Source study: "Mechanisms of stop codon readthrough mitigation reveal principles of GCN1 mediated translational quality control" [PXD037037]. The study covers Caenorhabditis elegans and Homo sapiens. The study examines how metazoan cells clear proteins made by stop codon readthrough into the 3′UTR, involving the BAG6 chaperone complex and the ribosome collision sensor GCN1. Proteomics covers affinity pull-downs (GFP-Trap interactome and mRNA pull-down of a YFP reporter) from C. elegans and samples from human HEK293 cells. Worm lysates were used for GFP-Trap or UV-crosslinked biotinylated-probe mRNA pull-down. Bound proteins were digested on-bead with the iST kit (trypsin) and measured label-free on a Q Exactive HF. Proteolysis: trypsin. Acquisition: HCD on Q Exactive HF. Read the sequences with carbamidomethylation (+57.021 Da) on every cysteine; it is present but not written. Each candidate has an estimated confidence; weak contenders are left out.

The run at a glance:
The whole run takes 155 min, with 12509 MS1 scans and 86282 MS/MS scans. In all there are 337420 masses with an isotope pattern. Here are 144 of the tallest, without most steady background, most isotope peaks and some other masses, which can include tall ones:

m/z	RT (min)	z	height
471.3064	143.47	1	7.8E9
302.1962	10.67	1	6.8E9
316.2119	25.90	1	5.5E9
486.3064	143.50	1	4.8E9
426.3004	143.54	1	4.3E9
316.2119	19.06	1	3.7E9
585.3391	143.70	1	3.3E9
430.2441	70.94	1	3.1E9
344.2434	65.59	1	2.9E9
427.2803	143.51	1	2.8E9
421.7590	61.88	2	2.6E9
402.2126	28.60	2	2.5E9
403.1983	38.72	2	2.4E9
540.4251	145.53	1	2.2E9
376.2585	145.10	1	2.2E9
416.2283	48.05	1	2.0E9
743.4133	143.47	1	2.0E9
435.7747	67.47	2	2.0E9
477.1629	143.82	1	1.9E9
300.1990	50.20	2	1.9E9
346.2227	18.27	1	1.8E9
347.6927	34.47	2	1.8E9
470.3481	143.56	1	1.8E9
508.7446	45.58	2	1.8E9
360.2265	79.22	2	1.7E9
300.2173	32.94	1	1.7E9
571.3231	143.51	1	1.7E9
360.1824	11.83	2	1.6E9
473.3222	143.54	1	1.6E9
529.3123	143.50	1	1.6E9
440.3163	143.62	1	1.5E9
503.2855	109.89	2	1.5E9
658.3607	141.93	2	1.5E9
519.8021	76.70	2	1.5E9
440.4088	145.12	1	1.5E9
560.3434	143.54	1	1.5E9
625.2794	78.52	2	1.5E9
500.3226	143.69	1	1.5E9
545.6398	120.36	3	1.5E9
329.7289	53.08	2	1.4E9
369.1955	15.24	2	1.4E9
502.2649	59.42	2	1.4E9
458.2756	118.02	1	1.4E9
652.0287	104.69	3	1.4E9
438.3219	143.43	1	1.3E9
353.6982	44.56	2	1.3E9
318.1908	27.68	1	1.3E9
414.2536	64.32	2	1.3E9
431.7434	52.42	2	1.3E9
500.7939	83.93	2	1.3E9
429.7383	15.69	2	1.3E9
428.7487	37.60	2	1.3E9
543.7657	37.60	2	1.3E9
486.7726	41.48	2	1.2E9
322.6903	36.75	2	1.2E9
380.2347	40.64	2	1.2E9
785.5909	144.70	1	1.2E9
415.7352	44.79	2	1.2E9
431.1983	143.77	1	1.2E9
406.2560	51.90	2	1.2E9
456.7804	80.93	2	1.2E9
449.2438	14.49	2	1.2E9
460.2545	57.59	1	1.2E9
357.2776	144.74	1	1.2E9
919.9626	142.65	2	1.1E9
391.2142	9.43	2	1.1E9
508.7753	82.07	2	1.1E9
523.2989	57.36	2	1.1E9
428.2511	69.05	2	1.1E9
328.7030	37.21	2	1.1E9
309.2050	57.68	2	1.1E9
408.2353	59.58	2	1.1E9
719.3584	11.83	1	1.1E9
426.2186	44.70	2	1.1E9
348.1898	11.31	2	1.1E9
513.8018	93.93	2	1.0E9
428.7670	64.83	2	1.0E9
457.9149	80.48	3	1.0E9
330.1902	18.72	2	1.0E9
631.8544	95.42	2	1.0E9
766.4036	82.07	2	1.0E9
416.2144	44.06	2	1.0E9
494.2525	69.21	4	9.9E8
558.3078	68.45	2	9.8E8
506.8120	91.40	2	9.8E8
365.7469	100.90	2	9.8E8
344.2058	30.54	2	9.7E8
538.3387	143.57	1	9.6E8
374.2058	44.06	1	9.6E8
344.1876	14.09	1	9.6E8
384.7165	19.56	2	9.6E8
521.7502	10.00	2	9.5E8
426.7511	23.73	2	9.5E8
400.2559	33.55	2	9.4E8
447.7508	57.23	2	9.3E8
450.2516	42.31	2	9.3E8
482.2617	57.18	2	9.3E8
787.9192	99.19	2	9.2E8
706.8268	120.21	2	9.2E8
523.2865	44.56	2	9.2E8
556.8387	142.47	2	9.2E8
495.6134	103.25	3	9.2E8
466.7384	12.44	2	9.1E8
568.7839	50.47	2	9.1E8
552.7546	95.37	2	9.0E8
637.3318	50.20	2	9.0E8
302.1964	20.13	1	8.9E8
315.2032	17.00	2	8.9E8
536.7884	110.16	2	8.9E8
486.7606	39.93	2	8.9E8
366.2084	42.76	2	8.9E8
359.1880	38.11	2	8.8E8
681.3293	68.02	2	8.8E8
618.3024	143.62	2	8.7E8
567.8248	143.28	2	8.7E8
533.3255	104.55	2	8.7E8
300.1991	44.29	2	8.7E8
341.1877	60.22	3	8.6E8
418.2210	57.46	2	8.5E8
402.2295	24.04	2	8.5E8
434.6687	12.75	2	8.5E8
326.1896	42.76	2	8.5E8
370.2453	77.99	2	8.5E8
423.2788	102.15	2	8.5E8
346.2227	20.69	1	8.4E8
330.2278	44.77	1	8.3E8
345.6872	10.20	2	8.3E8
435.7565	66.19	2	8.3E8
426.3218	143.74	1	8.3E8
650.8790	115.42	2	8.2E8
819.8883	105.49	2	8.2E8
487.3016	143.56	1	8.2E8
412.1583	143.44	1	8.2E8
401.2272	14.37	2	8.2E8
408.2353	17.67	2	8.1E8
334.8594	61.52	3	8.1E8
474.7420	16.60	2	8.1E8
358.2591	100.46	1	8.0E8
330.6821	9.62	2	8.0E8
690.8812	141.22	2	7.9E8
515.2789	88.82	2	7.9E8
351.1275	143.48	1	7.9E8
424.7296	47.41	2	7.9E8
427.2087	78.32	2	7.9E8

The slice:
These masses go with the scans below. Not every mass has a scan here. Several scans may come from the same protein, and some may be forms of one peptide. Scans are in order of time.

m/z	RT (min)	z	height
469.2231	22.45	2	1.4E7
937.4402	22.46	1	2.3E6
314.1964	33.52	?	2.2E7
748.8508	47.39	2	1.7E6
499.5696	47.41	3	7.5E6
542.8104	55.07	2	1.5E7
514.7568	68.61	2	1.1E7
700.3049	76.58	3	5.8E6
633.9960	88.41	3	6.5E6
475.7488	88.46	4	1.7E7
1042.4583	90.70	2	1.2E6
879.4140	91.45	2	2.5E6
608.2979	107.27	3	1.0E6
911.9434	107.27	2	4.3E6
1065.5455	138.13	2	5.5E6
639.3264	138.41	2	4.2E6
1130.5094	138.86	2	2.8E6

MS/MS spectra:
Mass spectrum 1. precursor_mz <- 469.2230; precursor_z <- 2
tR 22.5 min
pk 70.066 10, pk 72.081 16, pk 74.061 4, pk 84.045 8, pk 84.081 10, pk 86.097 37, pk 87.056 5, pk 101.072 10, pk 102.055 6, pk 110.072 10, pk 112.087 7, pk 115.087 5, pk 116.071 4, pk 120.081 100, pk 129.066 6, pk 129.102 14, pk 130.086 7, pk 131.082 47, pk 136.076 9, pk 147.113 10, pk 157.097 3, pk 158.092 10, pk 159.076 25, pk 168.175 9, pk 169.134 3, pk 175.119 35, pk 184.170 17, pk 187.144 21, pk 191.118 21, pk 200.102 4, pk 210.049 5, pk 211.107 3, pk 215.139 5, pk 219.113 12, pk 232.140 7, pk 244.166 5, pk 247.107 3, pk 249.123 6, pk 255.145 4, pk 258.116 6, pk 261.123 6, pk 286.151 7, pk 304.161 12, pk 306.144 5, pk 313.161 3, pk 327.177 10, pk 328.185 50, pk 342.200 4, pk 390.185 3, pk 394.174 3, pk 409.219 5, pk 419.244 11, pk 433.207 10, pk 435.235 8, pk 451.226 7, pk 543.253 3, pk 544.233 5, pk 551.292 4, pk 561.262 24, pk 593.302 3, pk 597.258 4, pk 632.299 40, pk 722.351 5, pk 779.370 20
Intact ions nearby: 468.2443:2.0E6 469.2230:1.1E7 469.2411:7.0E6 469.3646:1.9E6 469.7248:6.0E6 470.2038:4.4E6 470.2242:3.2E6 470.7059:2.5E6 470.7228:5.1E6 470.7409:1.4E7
Interpreted peaks: {"175.12": "y1 +R", "304.16": "y2 +E", "433.21": "y3 +E", "561.26": "y4 +Q", "632.30": "y5 +A", "779.37": "y6 +F", "390.19": "y6++", "159.08": "b2 +SA", "306.14": "b3 +F", "158.09": "y1-NH3", "286.15": "y2-H2O", "543.25": "y4-H2O", "544.23": "y4-NH3", "131.08": "a2", "191.12": "int. AF-CO", "200.10": "int. AQ", "219.11": "int. AF", "84.05": "imm(E-H2O)", "101.07": "imm(Q)", "102.06": "imm(E)", "112.09": "imm(R-NH3)", "120.08": "imm(F)"}
Peptide call: SAFAQEER (99%)

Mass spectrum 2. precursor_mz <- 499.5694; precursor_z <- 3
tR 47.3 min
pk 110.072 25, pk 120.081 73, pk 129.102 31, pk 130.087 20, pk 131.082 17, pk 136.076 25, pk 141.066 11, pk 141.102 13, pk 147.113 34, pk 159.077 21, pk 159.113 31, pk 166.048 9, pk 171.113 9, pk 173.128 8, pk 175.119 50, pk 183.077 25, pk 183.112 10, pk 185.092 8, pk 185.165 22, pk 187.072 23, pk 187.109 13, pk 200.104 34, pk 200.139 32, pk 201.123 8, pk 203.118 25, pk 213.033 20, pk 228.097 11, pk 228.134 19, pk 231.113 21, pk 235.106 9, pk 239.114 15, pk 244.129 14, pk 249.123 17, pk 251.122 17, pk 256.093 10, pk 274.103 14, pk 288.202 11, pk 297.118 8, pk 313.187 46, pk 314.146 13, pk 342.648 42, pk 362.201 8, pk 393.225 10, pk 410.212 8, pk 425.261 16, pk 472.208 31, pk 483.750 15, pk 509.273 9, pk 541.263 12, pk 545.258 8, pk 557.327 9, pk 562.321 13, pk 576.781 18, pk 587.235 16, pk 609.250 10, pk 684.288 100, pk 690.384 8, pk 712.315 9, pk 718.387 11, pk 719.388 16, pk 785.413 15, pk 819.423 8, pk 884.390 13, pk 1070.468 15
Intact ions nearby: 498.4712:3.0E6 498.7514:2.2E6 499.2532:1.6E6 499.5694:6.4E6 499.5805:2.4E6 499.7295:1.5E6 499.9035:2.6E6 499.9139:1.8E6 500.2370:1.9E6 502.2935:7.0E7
Interpreted peaks: {"175.12": "y1 +R", "472.21": "y3 +CH", "587.24": "y4 +D", "684.29": "y5 +P", "342.65": "y5++", "1070.47": "y9", "200.10": "b2 +AQ", "314.15": "b3 +N", "228.10": "y3-NH3++", "183.08": "b2-NH3", "297.12": "b3-NH3", "256.09": "int. GES-H2O", "274.10": "int. GES", "110.07": "imm(H)"}
Peptide call: AQNLGESLPDCHR (99%)
Probable second peptide in the scan: ASSVADFEQHHIR, 3+, precursor 499.58. Ions: b2 159.08, y2 288.20, y3 425.26, y4 562.32, y5 690.38, y6 819.42

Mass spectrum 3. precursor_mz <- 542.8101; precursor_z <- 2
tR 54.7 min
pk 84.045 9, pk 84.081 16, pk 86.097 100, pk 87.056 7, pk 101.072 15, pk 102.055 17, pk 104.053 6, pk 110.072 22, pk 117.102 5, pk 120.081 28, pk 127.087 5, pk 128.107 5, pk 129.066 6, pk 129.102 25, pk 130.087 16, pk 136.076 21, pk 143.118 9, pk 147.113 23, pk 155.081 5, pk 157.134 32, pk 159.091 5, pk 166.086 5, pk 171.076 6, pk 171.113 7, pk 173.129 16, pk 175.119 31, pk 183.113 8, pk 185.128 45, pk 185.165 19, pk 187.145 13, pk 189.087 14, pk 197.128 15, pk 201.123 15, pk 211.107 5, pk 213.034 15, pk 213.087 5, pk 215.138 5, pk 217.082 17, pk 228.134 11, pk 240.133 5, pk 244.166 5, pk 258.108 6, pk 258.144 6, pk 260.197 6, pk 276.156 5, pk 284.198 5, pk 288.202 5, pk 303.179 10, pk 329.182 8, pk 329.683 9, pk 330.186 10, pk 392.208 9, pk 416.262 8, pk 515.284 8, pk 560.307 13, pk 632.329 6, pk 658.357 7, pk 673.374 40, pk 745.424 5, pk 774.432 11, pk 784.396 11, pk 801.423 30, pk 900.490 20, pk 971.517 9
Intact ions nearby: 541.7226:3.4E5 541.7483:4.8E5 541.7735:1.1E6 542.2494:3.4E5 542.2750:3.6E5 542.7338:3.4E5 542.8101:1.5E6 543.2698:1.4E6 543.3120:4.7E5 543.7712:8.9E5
Interpreted peaks: {"175.12": "y1 +R", "303.18": "y2 +Q", "416.26": "y3 +L", "801.42": "y6 +QEQ", "900.49": "y7 +V", "185.13": "b2 +LA", "284.20": "b3 +V", "784.40": "y6-NH3", "392.21": "y6-H2O++", "157.13": "a2", "84.05": "imm(E-H2O)", "86.10": "imm(L/I)", "101.07": "imm(Q)", "102.06": "imm(E)"}
Peptide call: LAVQEQLQR (99%)

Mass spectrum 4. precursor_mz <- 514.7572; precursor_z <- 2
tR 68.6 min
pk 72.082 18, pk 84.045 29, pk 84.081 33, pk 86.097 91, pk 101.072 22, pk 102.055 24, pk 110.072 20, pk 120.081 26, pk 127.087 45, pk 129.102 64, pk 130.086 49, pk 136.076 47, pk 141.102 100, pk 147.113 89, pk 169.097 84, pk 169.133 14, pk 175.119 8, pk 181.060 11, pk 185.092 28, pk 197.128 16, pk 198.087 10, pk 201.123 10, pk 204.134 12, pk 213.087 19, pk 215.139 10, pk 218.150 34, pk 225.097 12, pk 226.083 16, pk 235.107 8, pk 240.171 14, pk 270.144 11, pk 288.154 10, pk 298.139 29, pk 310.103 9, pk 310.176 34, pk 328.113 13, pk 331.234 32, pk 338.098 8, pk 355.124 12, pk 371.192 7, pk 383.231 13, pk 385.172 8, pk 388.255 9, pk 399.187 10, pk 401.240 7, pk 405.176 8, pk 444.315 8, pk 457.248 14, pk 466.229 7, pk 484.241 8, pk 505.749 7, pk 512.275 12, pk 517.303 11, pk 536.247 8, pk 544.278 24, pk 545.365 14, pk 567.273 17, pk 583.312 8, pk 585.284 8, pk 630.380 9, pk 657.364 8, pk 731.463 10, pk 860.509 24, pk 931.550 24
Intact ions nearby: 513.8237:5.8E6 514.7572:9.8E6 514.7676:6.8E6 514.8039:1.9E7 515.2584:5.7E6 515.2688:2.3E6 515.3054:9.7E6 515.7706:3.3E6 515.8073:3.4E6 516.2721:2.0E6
Interpreted peaks: {"147.11": "y1 +K", "310.18": "y2 +Y", "457.25": "y3 +F", "544.28": "y4 +S", "657.36": "y5 +L", "129.10": "y1-H2O", "130.09": "y1-NH3", "225.10": "b2-H2O", "226.08": "b2-NH3", "355.12": "b3-NH3", "101.07": "a1", "505.75": "prec-H2O++", "84.05": "imm(E-H2O)", "84.08": "imm(K-NH3)", "86.10": "imm(L/I)", "102.06": "imm(E)", "120.08": "imm(F)", "136.08": "imm(Y)"}
Peptide call: QNELSFYK (90%)

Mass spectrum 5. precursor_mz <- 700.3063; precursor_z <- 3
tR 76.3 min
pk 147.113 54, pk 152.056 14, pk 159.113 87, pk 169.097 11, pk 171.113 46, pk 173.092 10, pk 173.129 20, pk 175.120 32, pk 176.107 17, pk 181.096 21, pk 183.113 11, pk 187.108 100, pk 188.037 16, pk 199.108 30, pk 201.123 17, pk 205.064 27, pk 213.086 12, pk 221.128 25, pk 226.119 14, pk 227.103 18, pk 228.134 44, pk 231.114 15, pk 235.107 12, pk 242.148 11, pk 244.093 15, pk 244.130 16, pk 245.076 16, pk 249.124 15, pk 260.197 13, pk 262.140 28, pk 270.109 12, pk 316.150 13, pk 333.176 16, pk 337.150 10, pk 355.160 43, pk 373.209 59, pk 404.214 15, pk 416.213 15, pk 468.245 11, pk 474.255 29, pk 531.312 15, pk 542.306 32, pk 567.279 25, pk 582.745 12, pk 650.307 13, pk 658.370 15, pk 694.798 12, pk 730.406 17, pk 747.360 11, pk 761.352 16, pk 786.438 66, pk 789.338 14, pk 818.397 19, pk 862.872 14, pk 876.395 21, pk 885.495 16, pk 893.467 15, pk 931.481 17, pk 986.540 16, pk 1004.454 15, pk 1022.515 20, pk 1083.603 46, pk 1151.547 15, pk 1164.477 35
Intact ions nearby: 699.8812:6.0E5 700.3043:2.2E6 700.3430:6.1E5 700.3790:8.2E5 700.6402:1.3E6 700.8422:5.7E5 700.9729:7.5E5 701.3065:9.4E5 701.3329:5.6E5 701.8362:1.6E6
Interpreted peaks: {"147.11": "y1 +K", "262.14": "y2 +D", "333.18": "y3 +A", "404.21": "y4 +A", "567.28": "y5 +Y", "761.35": "y7 +GH", "1004.45": "y9 +QD", "1164.48": "y10 +C", "582.75": "y10++", "789.34": "y14++", "862.87": "y15++ +F", "171.11": "b2 +AV", "228.13": "b3 +G", "244.13": "y2-H2O", "316.15": "y3-NH3", "694.80": "y12-NH3++"}
Peptide call: AVGM[Oxidation]FGDQLCQDGHYAADK (99%)

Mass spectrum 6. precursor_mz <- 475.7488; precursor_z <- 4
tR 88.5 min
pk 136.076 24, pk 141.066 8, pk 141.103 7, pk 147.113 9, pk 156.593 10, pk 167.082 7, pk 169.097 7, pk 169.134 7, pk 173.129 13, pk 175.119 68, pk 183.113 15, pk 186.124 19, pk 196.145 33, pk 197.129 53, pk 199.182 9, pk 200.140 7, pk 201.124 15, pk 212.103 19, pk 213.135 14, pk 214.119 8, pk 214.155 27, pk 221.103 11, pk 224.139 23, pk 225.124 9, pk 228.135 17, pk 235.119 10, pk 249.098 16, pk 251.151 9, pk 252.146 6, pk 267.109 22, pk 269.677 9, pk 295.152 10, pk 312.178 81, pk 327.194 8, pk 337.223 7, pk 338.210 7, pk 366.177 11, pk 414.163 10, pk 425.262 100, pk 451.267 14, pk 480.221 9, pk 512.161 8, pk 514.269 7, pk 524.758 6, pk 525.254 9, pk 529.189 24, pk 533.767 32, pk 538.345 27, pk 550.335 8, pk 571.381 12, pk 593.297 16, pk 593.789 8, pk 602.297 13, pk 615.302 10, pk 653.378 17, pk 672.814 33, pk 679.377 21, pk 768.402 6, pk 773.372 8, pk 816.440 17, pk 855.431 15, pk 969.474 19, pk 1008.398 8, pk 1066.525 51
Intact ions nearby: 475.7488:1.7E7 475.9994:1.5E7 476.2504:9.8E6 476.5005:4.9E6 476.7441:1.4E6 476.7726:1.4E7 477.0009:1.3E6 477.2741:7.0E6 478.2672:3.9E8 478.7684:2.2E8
Interpreted peaks: {"175.12": "y1 +R", "312.18": "y2 +H", "156.59": "y2++", "425.26": "y3 +L", "213.14": "y3++", "538.35": "y4 +I", "269.68": "y4++", "653.38": "y5 +D", "327.19": "y5++", "768.40": "y6 +D", "855.43": "y7 +S", "969.47": "y8 +N", "1066.53": "y9 +P", "533.77": "y9++", "602.30": "y10++ +H", "773.37": "y13++ +NVE", "295.15": "y2-NH3", "524.76": "y9-H2O++", "525.25": "y9-NH3++", "593.30": "y10-H2O++", "593.79": "y10-NH3++", "224.14": "b2-H2O", "225.12": "b2-NH3", "337.22": "b3-H2O", "338.21": "b3-NH3", "451.27": "b4-H2O", "550.34": "b5-H2O", "679.38": "b6-H2O", "816.44": "b7-H2O", "514.27": "b9-H2O++", "615.30": "b11-H2O++", "672.81": "b12-H2O++", "214.16": "a2", "186.12": "int. NV-CO", "200.14": "int. LN-CO", "212.10": "int. PN", "214.12": "int. NV", "228.14": "int. LN", "235.12": "int. HP", "249.10": "int. EH-H2O", "251.15": "int. LH", "267.11": "int. EH", "366.18": "int. VEH", "414.16": "int. PNSD", "480.22": "int. NVEH", "529.19": "int. PNSDD"}
Peptide call: QLLNVEHPNSDDILHR (99%)

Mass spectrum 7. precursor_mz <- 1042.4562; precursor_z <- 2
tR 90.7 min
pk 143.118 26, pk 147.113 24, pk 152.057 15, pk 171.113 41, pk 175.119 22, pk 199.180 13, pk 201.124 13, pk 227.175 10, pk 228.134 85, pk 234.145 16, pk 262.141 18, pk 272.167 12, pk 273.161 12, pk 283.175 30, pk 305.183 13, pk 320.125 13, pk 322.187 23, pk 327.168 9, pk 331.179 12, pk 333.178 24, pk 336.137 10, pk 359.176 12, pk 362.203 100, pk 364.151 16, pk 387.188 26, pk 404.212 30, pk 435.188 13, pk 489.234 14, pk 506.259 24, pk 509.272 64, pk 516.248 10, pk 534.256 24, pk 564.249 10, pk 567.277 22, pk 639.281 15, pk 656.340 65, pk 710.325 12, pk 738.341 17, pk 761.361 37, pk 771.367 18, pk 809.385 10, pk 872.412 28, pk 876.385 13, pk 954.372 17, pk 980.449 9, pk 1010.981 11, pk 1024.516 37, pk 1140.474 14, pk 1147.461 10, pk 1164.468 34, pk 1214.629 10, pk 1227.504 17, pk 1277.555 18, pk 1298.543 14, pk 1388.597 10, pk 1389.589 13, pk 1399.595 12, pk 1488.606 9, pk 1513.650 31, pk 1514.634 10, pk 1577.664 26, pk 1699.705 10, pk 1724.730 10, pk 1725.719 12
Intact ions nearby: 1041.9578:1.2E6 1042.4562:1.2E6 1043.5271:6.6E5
Interpreted peaks: {"147.11": "y1 +K", "262.14": "y2 +D", "333.18": "y3 +A", "404.21": "y4 +A", "567.28": "y5 +Y", "761.36": "y7 +GH", "876.39": "y8 +D", "1164.47": "y10 +CQ", "1277.56": "y11 +L", "639.28": "y11++", "1577.66": "y14 +GDQ", "1724.73": "y15 +F", "171.11": "b2 +AV", "228.13": "b3 +G", "359.18": "b4 +M", "387.19": "y4-NH3", "1147.46": "y10-NH3", "1388.60": "y12-NH3", "143.12": "a2", "331.18": "a4", "320.13": "int. FGD", "336.14": "int. GMF", "1389.59": "y12-NH3 isotope", "1725.72": "y15 isotope"}
Peptide call: AVGMFGDQLCQDGHYAADK isolated at M+1 (99%)

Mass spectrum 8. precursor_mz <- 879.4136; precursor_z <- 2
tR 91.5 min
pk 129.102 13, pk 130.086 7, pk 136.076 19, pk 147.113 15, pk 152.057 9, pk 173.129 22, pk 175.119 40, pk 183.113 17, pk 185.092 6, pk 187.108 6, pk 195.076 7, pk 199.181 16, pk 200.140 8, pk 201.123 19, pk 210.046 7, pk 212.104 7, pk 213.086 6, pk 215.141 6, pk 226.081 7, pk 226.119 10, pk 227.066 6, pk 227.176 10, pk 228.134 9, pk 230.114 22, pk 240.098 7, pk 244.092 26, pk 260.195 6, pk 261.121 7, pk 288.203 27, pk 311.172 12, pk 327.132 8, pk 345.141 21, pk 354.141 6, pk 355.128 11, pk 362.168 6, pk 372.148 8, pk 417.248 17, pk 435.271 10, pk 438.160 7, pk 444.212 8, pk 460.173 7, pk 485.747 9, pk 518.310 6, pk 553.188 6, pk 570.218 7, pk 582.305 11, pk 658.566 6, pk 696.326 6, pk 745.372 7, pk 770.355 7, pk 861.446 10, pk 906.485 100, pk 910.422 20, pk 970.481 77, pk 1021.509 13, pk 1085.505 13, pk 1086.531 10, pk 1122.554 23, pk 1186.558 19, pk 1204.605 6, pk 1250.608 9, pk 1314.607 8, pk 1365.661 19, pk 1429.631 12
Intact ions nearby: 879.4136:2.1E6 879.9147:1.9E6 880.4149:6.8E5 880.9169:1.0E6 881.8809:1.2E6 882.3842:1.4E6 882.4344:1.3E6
Interpreted peaks: {"175.12": "y1 +R", "288.20": "y2 +L", "435.27": "y3 +F", "582.31": "y4 +M[Oxidation]", "745.37": "y5 +Y", "970.48": "y7 +PQ", "485.75": "y7++", "1085.51": "y8 +D", "1186.56": "y9 +T", "1314.61": "y10 +Q", "1429.63": "y11 +D", "201.12": "b2 +VT", "444.21": "b4 +QD", "518.31": "y4-CH4SO", "906.49": "y7-CH4SO", "1021.51": "y8-CH4SO", "1122.55": "y9-CH4SO", "1250.61": "y10-CH4SO", "770.36": "y12-H2O++", "183.11": "b2-H2O", "311.17": "b3-H2O", "173.13": "a2", "327.13": "int. TQD-H2O", "345.14": "int. TQD", "372.15": "int. QDQ", "136.08": "imm(Y)"}
Peptide call: VTQDQTDPQYM[Oxidation]FLR (99%)

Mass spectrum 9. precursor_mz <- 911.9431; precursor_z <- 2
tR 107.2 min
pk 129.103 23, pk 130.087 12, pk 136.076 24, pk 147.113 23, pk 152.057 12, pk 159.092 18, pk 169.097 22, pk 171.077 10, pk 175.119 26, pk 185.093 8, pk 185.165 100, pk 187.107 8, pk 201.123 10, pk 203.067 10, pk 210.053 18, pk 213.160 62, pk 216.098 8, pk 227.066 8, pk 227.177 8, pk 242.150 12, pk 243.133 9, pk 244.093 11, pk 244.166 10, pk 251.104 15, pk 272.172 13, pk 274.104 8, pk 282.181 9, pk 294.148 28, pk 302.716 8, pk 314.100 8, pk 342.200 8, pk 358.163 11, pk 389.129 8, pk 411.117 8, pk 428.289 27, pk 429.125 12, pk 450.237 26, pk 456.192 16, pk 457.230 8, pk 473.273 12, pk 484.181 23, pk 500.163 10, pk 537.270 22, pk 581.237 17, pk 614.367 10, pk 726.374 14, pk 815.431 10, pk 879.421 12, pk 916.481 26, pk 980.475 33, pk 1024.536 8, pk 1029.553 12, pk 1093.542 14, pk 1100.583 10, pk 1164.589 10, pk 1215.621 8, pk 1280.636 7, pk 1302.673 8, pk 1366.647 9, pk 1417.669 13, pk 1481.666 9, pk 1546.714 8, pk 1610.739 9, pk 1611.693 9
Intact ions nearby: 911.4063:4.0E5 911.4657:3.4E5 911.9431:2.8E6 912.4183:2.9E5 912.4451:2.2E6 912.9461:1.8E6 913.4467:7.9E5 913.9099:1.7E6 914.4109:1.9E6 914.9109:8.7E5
Interpreted peaks: {"147.11": "y1 +K", "294.15": "y2 +M[Oxidation]", "450.24": "y4 +GV", "537.27": "y5 +S", "879.42": "y8 +NDL", "980.48": "y9 +T", "1093.54": "y10 +L", "1164.59": "y11 +A", "1366.65": "y13 +SD", "1481.67": "y14 +D", "1610.74": "y15 +E", "213.16": "b2 +VL", "342.20": "b3 +E", "457.23": "b4 +D", "129.10": "y1-H2O", "130.09": "y1-NH3", "473.27": "y5-CH4SO", "1029.55": "y10-CH4SO", "1215.62": "y12-CH4SO", "1546.71": "y15-CH4SO", "185.17": "a2", "274.10": "int. SDA", "358.16": "int. LED", "389.13": "int. DSDA"}
Peptide call: VLEDSDALTNDLSGVM[Oxidation]K (99%)

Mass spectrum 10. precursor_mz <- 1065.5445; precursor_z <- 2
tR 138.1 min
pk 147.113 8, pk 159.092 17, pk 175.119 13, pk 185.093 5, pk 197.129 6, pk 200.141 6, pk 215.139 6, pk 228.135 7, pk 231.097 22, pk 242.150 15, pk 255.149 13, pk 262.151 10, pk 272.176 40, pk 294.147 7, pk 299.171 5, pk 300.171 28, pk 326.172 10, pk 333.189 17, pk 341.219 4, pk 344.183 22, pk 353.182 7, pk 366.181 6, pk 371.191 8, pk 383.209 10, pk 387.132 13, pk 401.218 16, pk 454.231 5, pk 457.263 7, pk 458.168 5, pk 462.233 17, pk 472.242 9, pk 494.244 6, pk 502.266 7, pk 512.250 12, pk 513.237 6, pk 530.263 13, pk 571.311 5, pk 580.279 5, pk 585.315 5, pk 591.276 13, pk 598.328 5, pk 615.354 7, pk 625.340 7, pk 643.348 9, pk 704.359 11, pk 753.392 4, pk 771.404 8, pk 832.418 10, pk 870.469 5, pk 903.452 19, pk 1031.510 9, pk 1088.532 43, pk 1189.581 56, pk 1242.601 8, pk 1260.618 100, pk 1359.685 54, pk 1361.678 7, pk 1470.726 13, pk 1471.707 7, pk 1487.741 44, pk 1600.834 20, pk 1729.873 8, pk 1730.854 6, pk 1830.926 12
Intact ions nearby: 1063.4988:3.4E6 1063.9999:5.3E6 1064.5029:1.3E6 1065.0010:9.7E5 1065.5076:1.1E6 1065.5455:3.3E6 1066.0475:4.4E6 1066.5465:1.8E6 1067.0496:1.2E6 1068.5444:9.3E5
Interpreted peaks: {"175.12": "y1 +R", "262.15": "y2 +S", "333.19": "y3 +A", "462.23": "y4 +E", "591.28": "y5 +E", "704.36": "y6 +L", "832.42": "y7 +Q", "903.45": "y8 +A", "1031.51": "y9 +Q", "1088.53": "y10 +G", "1189.58": "y11 +T", "1260.62": "y12 +A", "1359.69": "y13 +V", "1487.74": "y14 +Q", "1600.83": "y15 +L", "1729.87": "y16 +E", "1830.93": "y17 +T", "300.17": "b2 +WL", "401.22": "b3 +T", "530.26": "b4 +E", "643.35": "b5 +L", "771.40": "b6 +Q", "870.47": "b7 +V", "1242.60": "y12-H2O", "1470.73": "y14-NH3", "383.21": "b3-H2O", "512.25": "b4-H2O", "625.34": "b5-H2O", "753.39": "b6-H2O", "272.18": "a2", "502.27": "a4", "615.35": "a5", "197.13": "int. LT-H2O", "200.14": "int. QV-CO", "215.14": "int. LT", "228.14": "int. QV", "231.10": "int. TE", "242.15": "int. LQ", "299.17": "int. QVA", "326.17": "int. LTE-H2O", "341.22": "int. LQV", "344.18": "int. LTE", "353.18": "int. ELQ-H2O", "371.19": "int. ELQ", "457.26": "int. LTEL", "472.24": "int. TELQ", "159.09": "imm(W)"}
Peptide call: WLTELQVATGQAQLEEASR (99%)

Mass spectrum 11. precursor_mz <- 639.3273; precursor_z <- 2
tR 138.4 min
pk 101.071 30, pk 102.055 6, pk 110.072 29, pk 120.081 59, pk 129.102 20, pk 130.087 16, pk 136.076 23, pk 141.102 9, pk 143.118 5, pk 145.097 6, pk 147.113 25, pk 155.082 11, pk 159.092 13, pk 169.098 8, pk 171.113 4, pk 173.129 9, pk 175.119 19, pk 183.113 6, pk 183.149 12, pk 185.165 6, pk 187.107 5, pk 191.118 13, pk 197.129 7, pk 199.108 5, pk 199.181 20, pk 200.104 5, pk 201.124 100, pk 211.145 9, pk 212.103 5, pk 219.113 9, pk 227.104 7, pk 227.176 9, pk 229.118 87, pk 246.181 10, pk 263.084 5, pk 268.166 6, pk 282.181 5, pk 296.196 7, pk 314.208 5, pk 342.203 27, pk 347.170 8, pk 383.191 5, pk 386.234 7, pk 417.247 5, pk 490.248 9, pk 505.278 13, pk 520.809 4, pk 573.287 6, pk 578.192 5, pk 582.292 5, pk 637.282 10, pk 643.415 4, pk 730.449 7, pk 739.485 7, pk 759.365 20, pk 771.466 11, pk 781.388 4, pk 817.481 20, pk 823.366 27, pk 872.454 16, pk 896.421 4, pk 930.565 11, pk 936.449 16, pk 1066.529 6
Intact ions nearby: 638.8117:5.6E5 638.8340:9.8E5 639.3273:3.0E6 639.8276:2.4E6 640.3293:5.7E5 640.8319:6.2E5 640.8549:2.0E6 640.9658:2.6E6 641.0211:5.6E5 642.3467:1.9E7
Interpreted peaks: {"147.11": "y1 +K", "246.18": "y2 +V", "490.25": "y4 +DE", "637.28": "y5 +M[Oxidation]", "823.37": "y6 +W", "936.45": "y7 +L", "229.12": "b2 +DL", "342.20": "b3 +L", "129.10": "y1-H2O", "130.09": "y1-NH3", "573.29": "y5-CH4SO", "759.37": "y6-CH4SO", "872.45": "y7-CH4SO", "201.12": "a2", "314.21": "a3", "578.19": "int. WM[Oxidation]DE", "102.06": "imm(E)", "159.09": "imm(W)"}
Peptide call: DLLLWM[Oxidation]DEVK (99%)
Probable second peptide in the scan: FAQLSSLILER, 2+, precursor 638.87. Ions: y1 175.12, b2 219.11, b3 347.17, y3 417.25, y5 643.42, y6 730.45, y7 817.48, y8 930.57

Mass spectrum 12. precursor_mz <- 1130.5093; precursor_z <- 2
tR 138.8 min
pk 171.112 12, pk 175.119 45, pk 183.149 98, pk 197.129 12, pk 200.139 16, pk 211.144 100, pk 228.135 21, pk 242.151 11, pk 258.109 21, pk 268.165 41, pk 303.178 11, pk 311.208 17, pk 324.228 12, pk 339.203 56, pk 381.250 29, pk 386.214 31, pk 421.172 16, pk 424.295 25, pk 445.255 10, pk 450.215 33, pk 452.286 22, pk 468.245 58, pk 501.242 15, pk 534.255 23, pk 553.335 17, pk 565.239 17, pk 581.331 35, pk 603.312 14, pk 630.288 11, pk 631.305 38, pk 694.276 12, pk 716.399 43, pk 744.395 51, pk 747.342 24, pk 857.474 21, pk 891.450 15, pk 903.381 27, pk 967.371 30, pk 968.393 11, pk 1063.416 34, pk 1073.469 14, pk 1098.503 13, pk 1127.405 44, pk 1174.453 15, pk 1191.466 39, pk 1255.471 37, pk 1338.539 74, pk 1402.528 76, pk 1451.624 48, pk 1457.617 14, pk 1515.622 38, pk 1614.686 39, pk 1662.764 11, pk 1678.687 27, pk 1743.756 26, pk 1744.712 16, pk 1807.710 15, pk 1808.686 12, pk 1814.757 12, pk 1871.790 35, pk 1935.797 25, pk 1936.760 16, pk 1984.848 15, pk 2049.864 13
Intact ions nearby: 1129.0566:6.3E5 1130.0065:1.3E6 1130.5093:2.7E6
Interpreted peaks: {"175.12": "y1 +R", "303.18": "y2 +Q", "450.22": "y3 +M[Oxidation]", "565.24": "y4 +D", "694.28": "y5 +E", "967.37": "y8 +GSE", "1127.41": "y9 +C", "1255.47": "y10 +Q", "1402.53": "y11 +F", "1515.62": "y12 +L", "1678.69": "y13 +Y", "1807.71": "y14 +E", "1935.80": "y16 +GA", "968.39": "y16++", "1073.47": "y18++ +PI", "211.14": "b2 +LP", "324.23": "b3 +I", "381.25": "b4 +G", "452.29": "b5 +A", "581.33": "b6 +E", "744.40": "b7 +Y", "857.47": "b8 +L", "386.21": "y3-CH4SO", "501.24": "y4-CH4SO", "630.29": "y5-CH4SO", "903.38": "y8-CH4SO", "1063.42": "y9-CH4SO", "1191.47": "y10-CH4SO", "1338.54": "y11-CH4SO", "1451.62": "y12-CH4SO", "1614.69": "y13-CH4SO", "1814.76": "y15-CH4SO", "1871.79": "y16-CH4SO", "183.15": "a2", "424.30": "a5", "553.34": "a6", "716.40": "a7", "171.11": "int. IG", "242.15": "int. IGA", "258.11": "int. GAE", "268.17": "int. PIG", "339.20": "int. PIGA", "421.17": "int. GAEY", "468.25": "int. PIGAE", "631.31": "int. PIGAEY"}
Peptide call: LPIGAEYLFQCGSEEDM[Oxidation]QR isolated at M+1 (99%)

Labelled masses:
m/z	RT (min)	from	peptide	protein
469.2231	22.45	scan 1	SAFAQEER	unc-70
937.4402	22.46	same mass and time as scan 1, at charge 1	SAFAQEER	unc-70
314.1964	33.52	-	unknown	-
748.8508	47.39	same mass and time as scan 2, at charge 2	AQNLGESLPDCHR	unc-70
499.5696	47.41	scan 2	AQNLGESLPDCHR	unc-70
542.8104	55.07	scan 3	LAVQEQLQR	unc-70
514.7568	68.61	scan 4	QNELSFYK	unc-70
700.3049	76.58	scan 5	AVGM[Oxidation]FGDQLCQDGHYAADK	unc-70
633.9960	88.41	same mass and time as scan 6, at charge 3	QLLNVEHPNSDDILHR	unc-70
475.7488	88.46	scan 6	QLLNVEHPNSDDILHR	unc-70
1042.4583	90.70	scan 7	AVGMFGDQLCQDGHYAADK isolated at M+1	unc-70
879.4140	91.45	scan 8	VTQDQTDPQYM[Oxidation]FLR	unc-70
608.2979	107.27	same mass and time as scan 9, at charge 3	VLEDSDALTNDLSGVM[Oxidation]K	unc-70
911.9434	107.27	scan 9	VLEDSDALTNDLSGVM[Oxidation]K	unc-70
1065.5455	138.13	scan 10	WLTELQVATGQAQLEEASR	unc-70
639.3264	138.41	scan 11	DLLLWM[Oxidation]DEVK	unc-70
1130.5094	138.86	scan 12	LPIGAEYLFQCGSEEDM[Oxidation]QR isolated at M+1	unc-70

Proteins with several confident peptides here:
- Scans 1, 2, 3, 4, 5, 6, 7, 8, 9, 10, 11 and 12: 11 peptides of Spectrin beta chain (unc-70, E0AHA7). These scans cover residues 973-988, 1036-1052, 1187-1200, 1286-1304, 1521-1529, 1570-1582, 1981-1990, 2124-2131, 2220-2227 and 2266-2303 of its 2326 residues.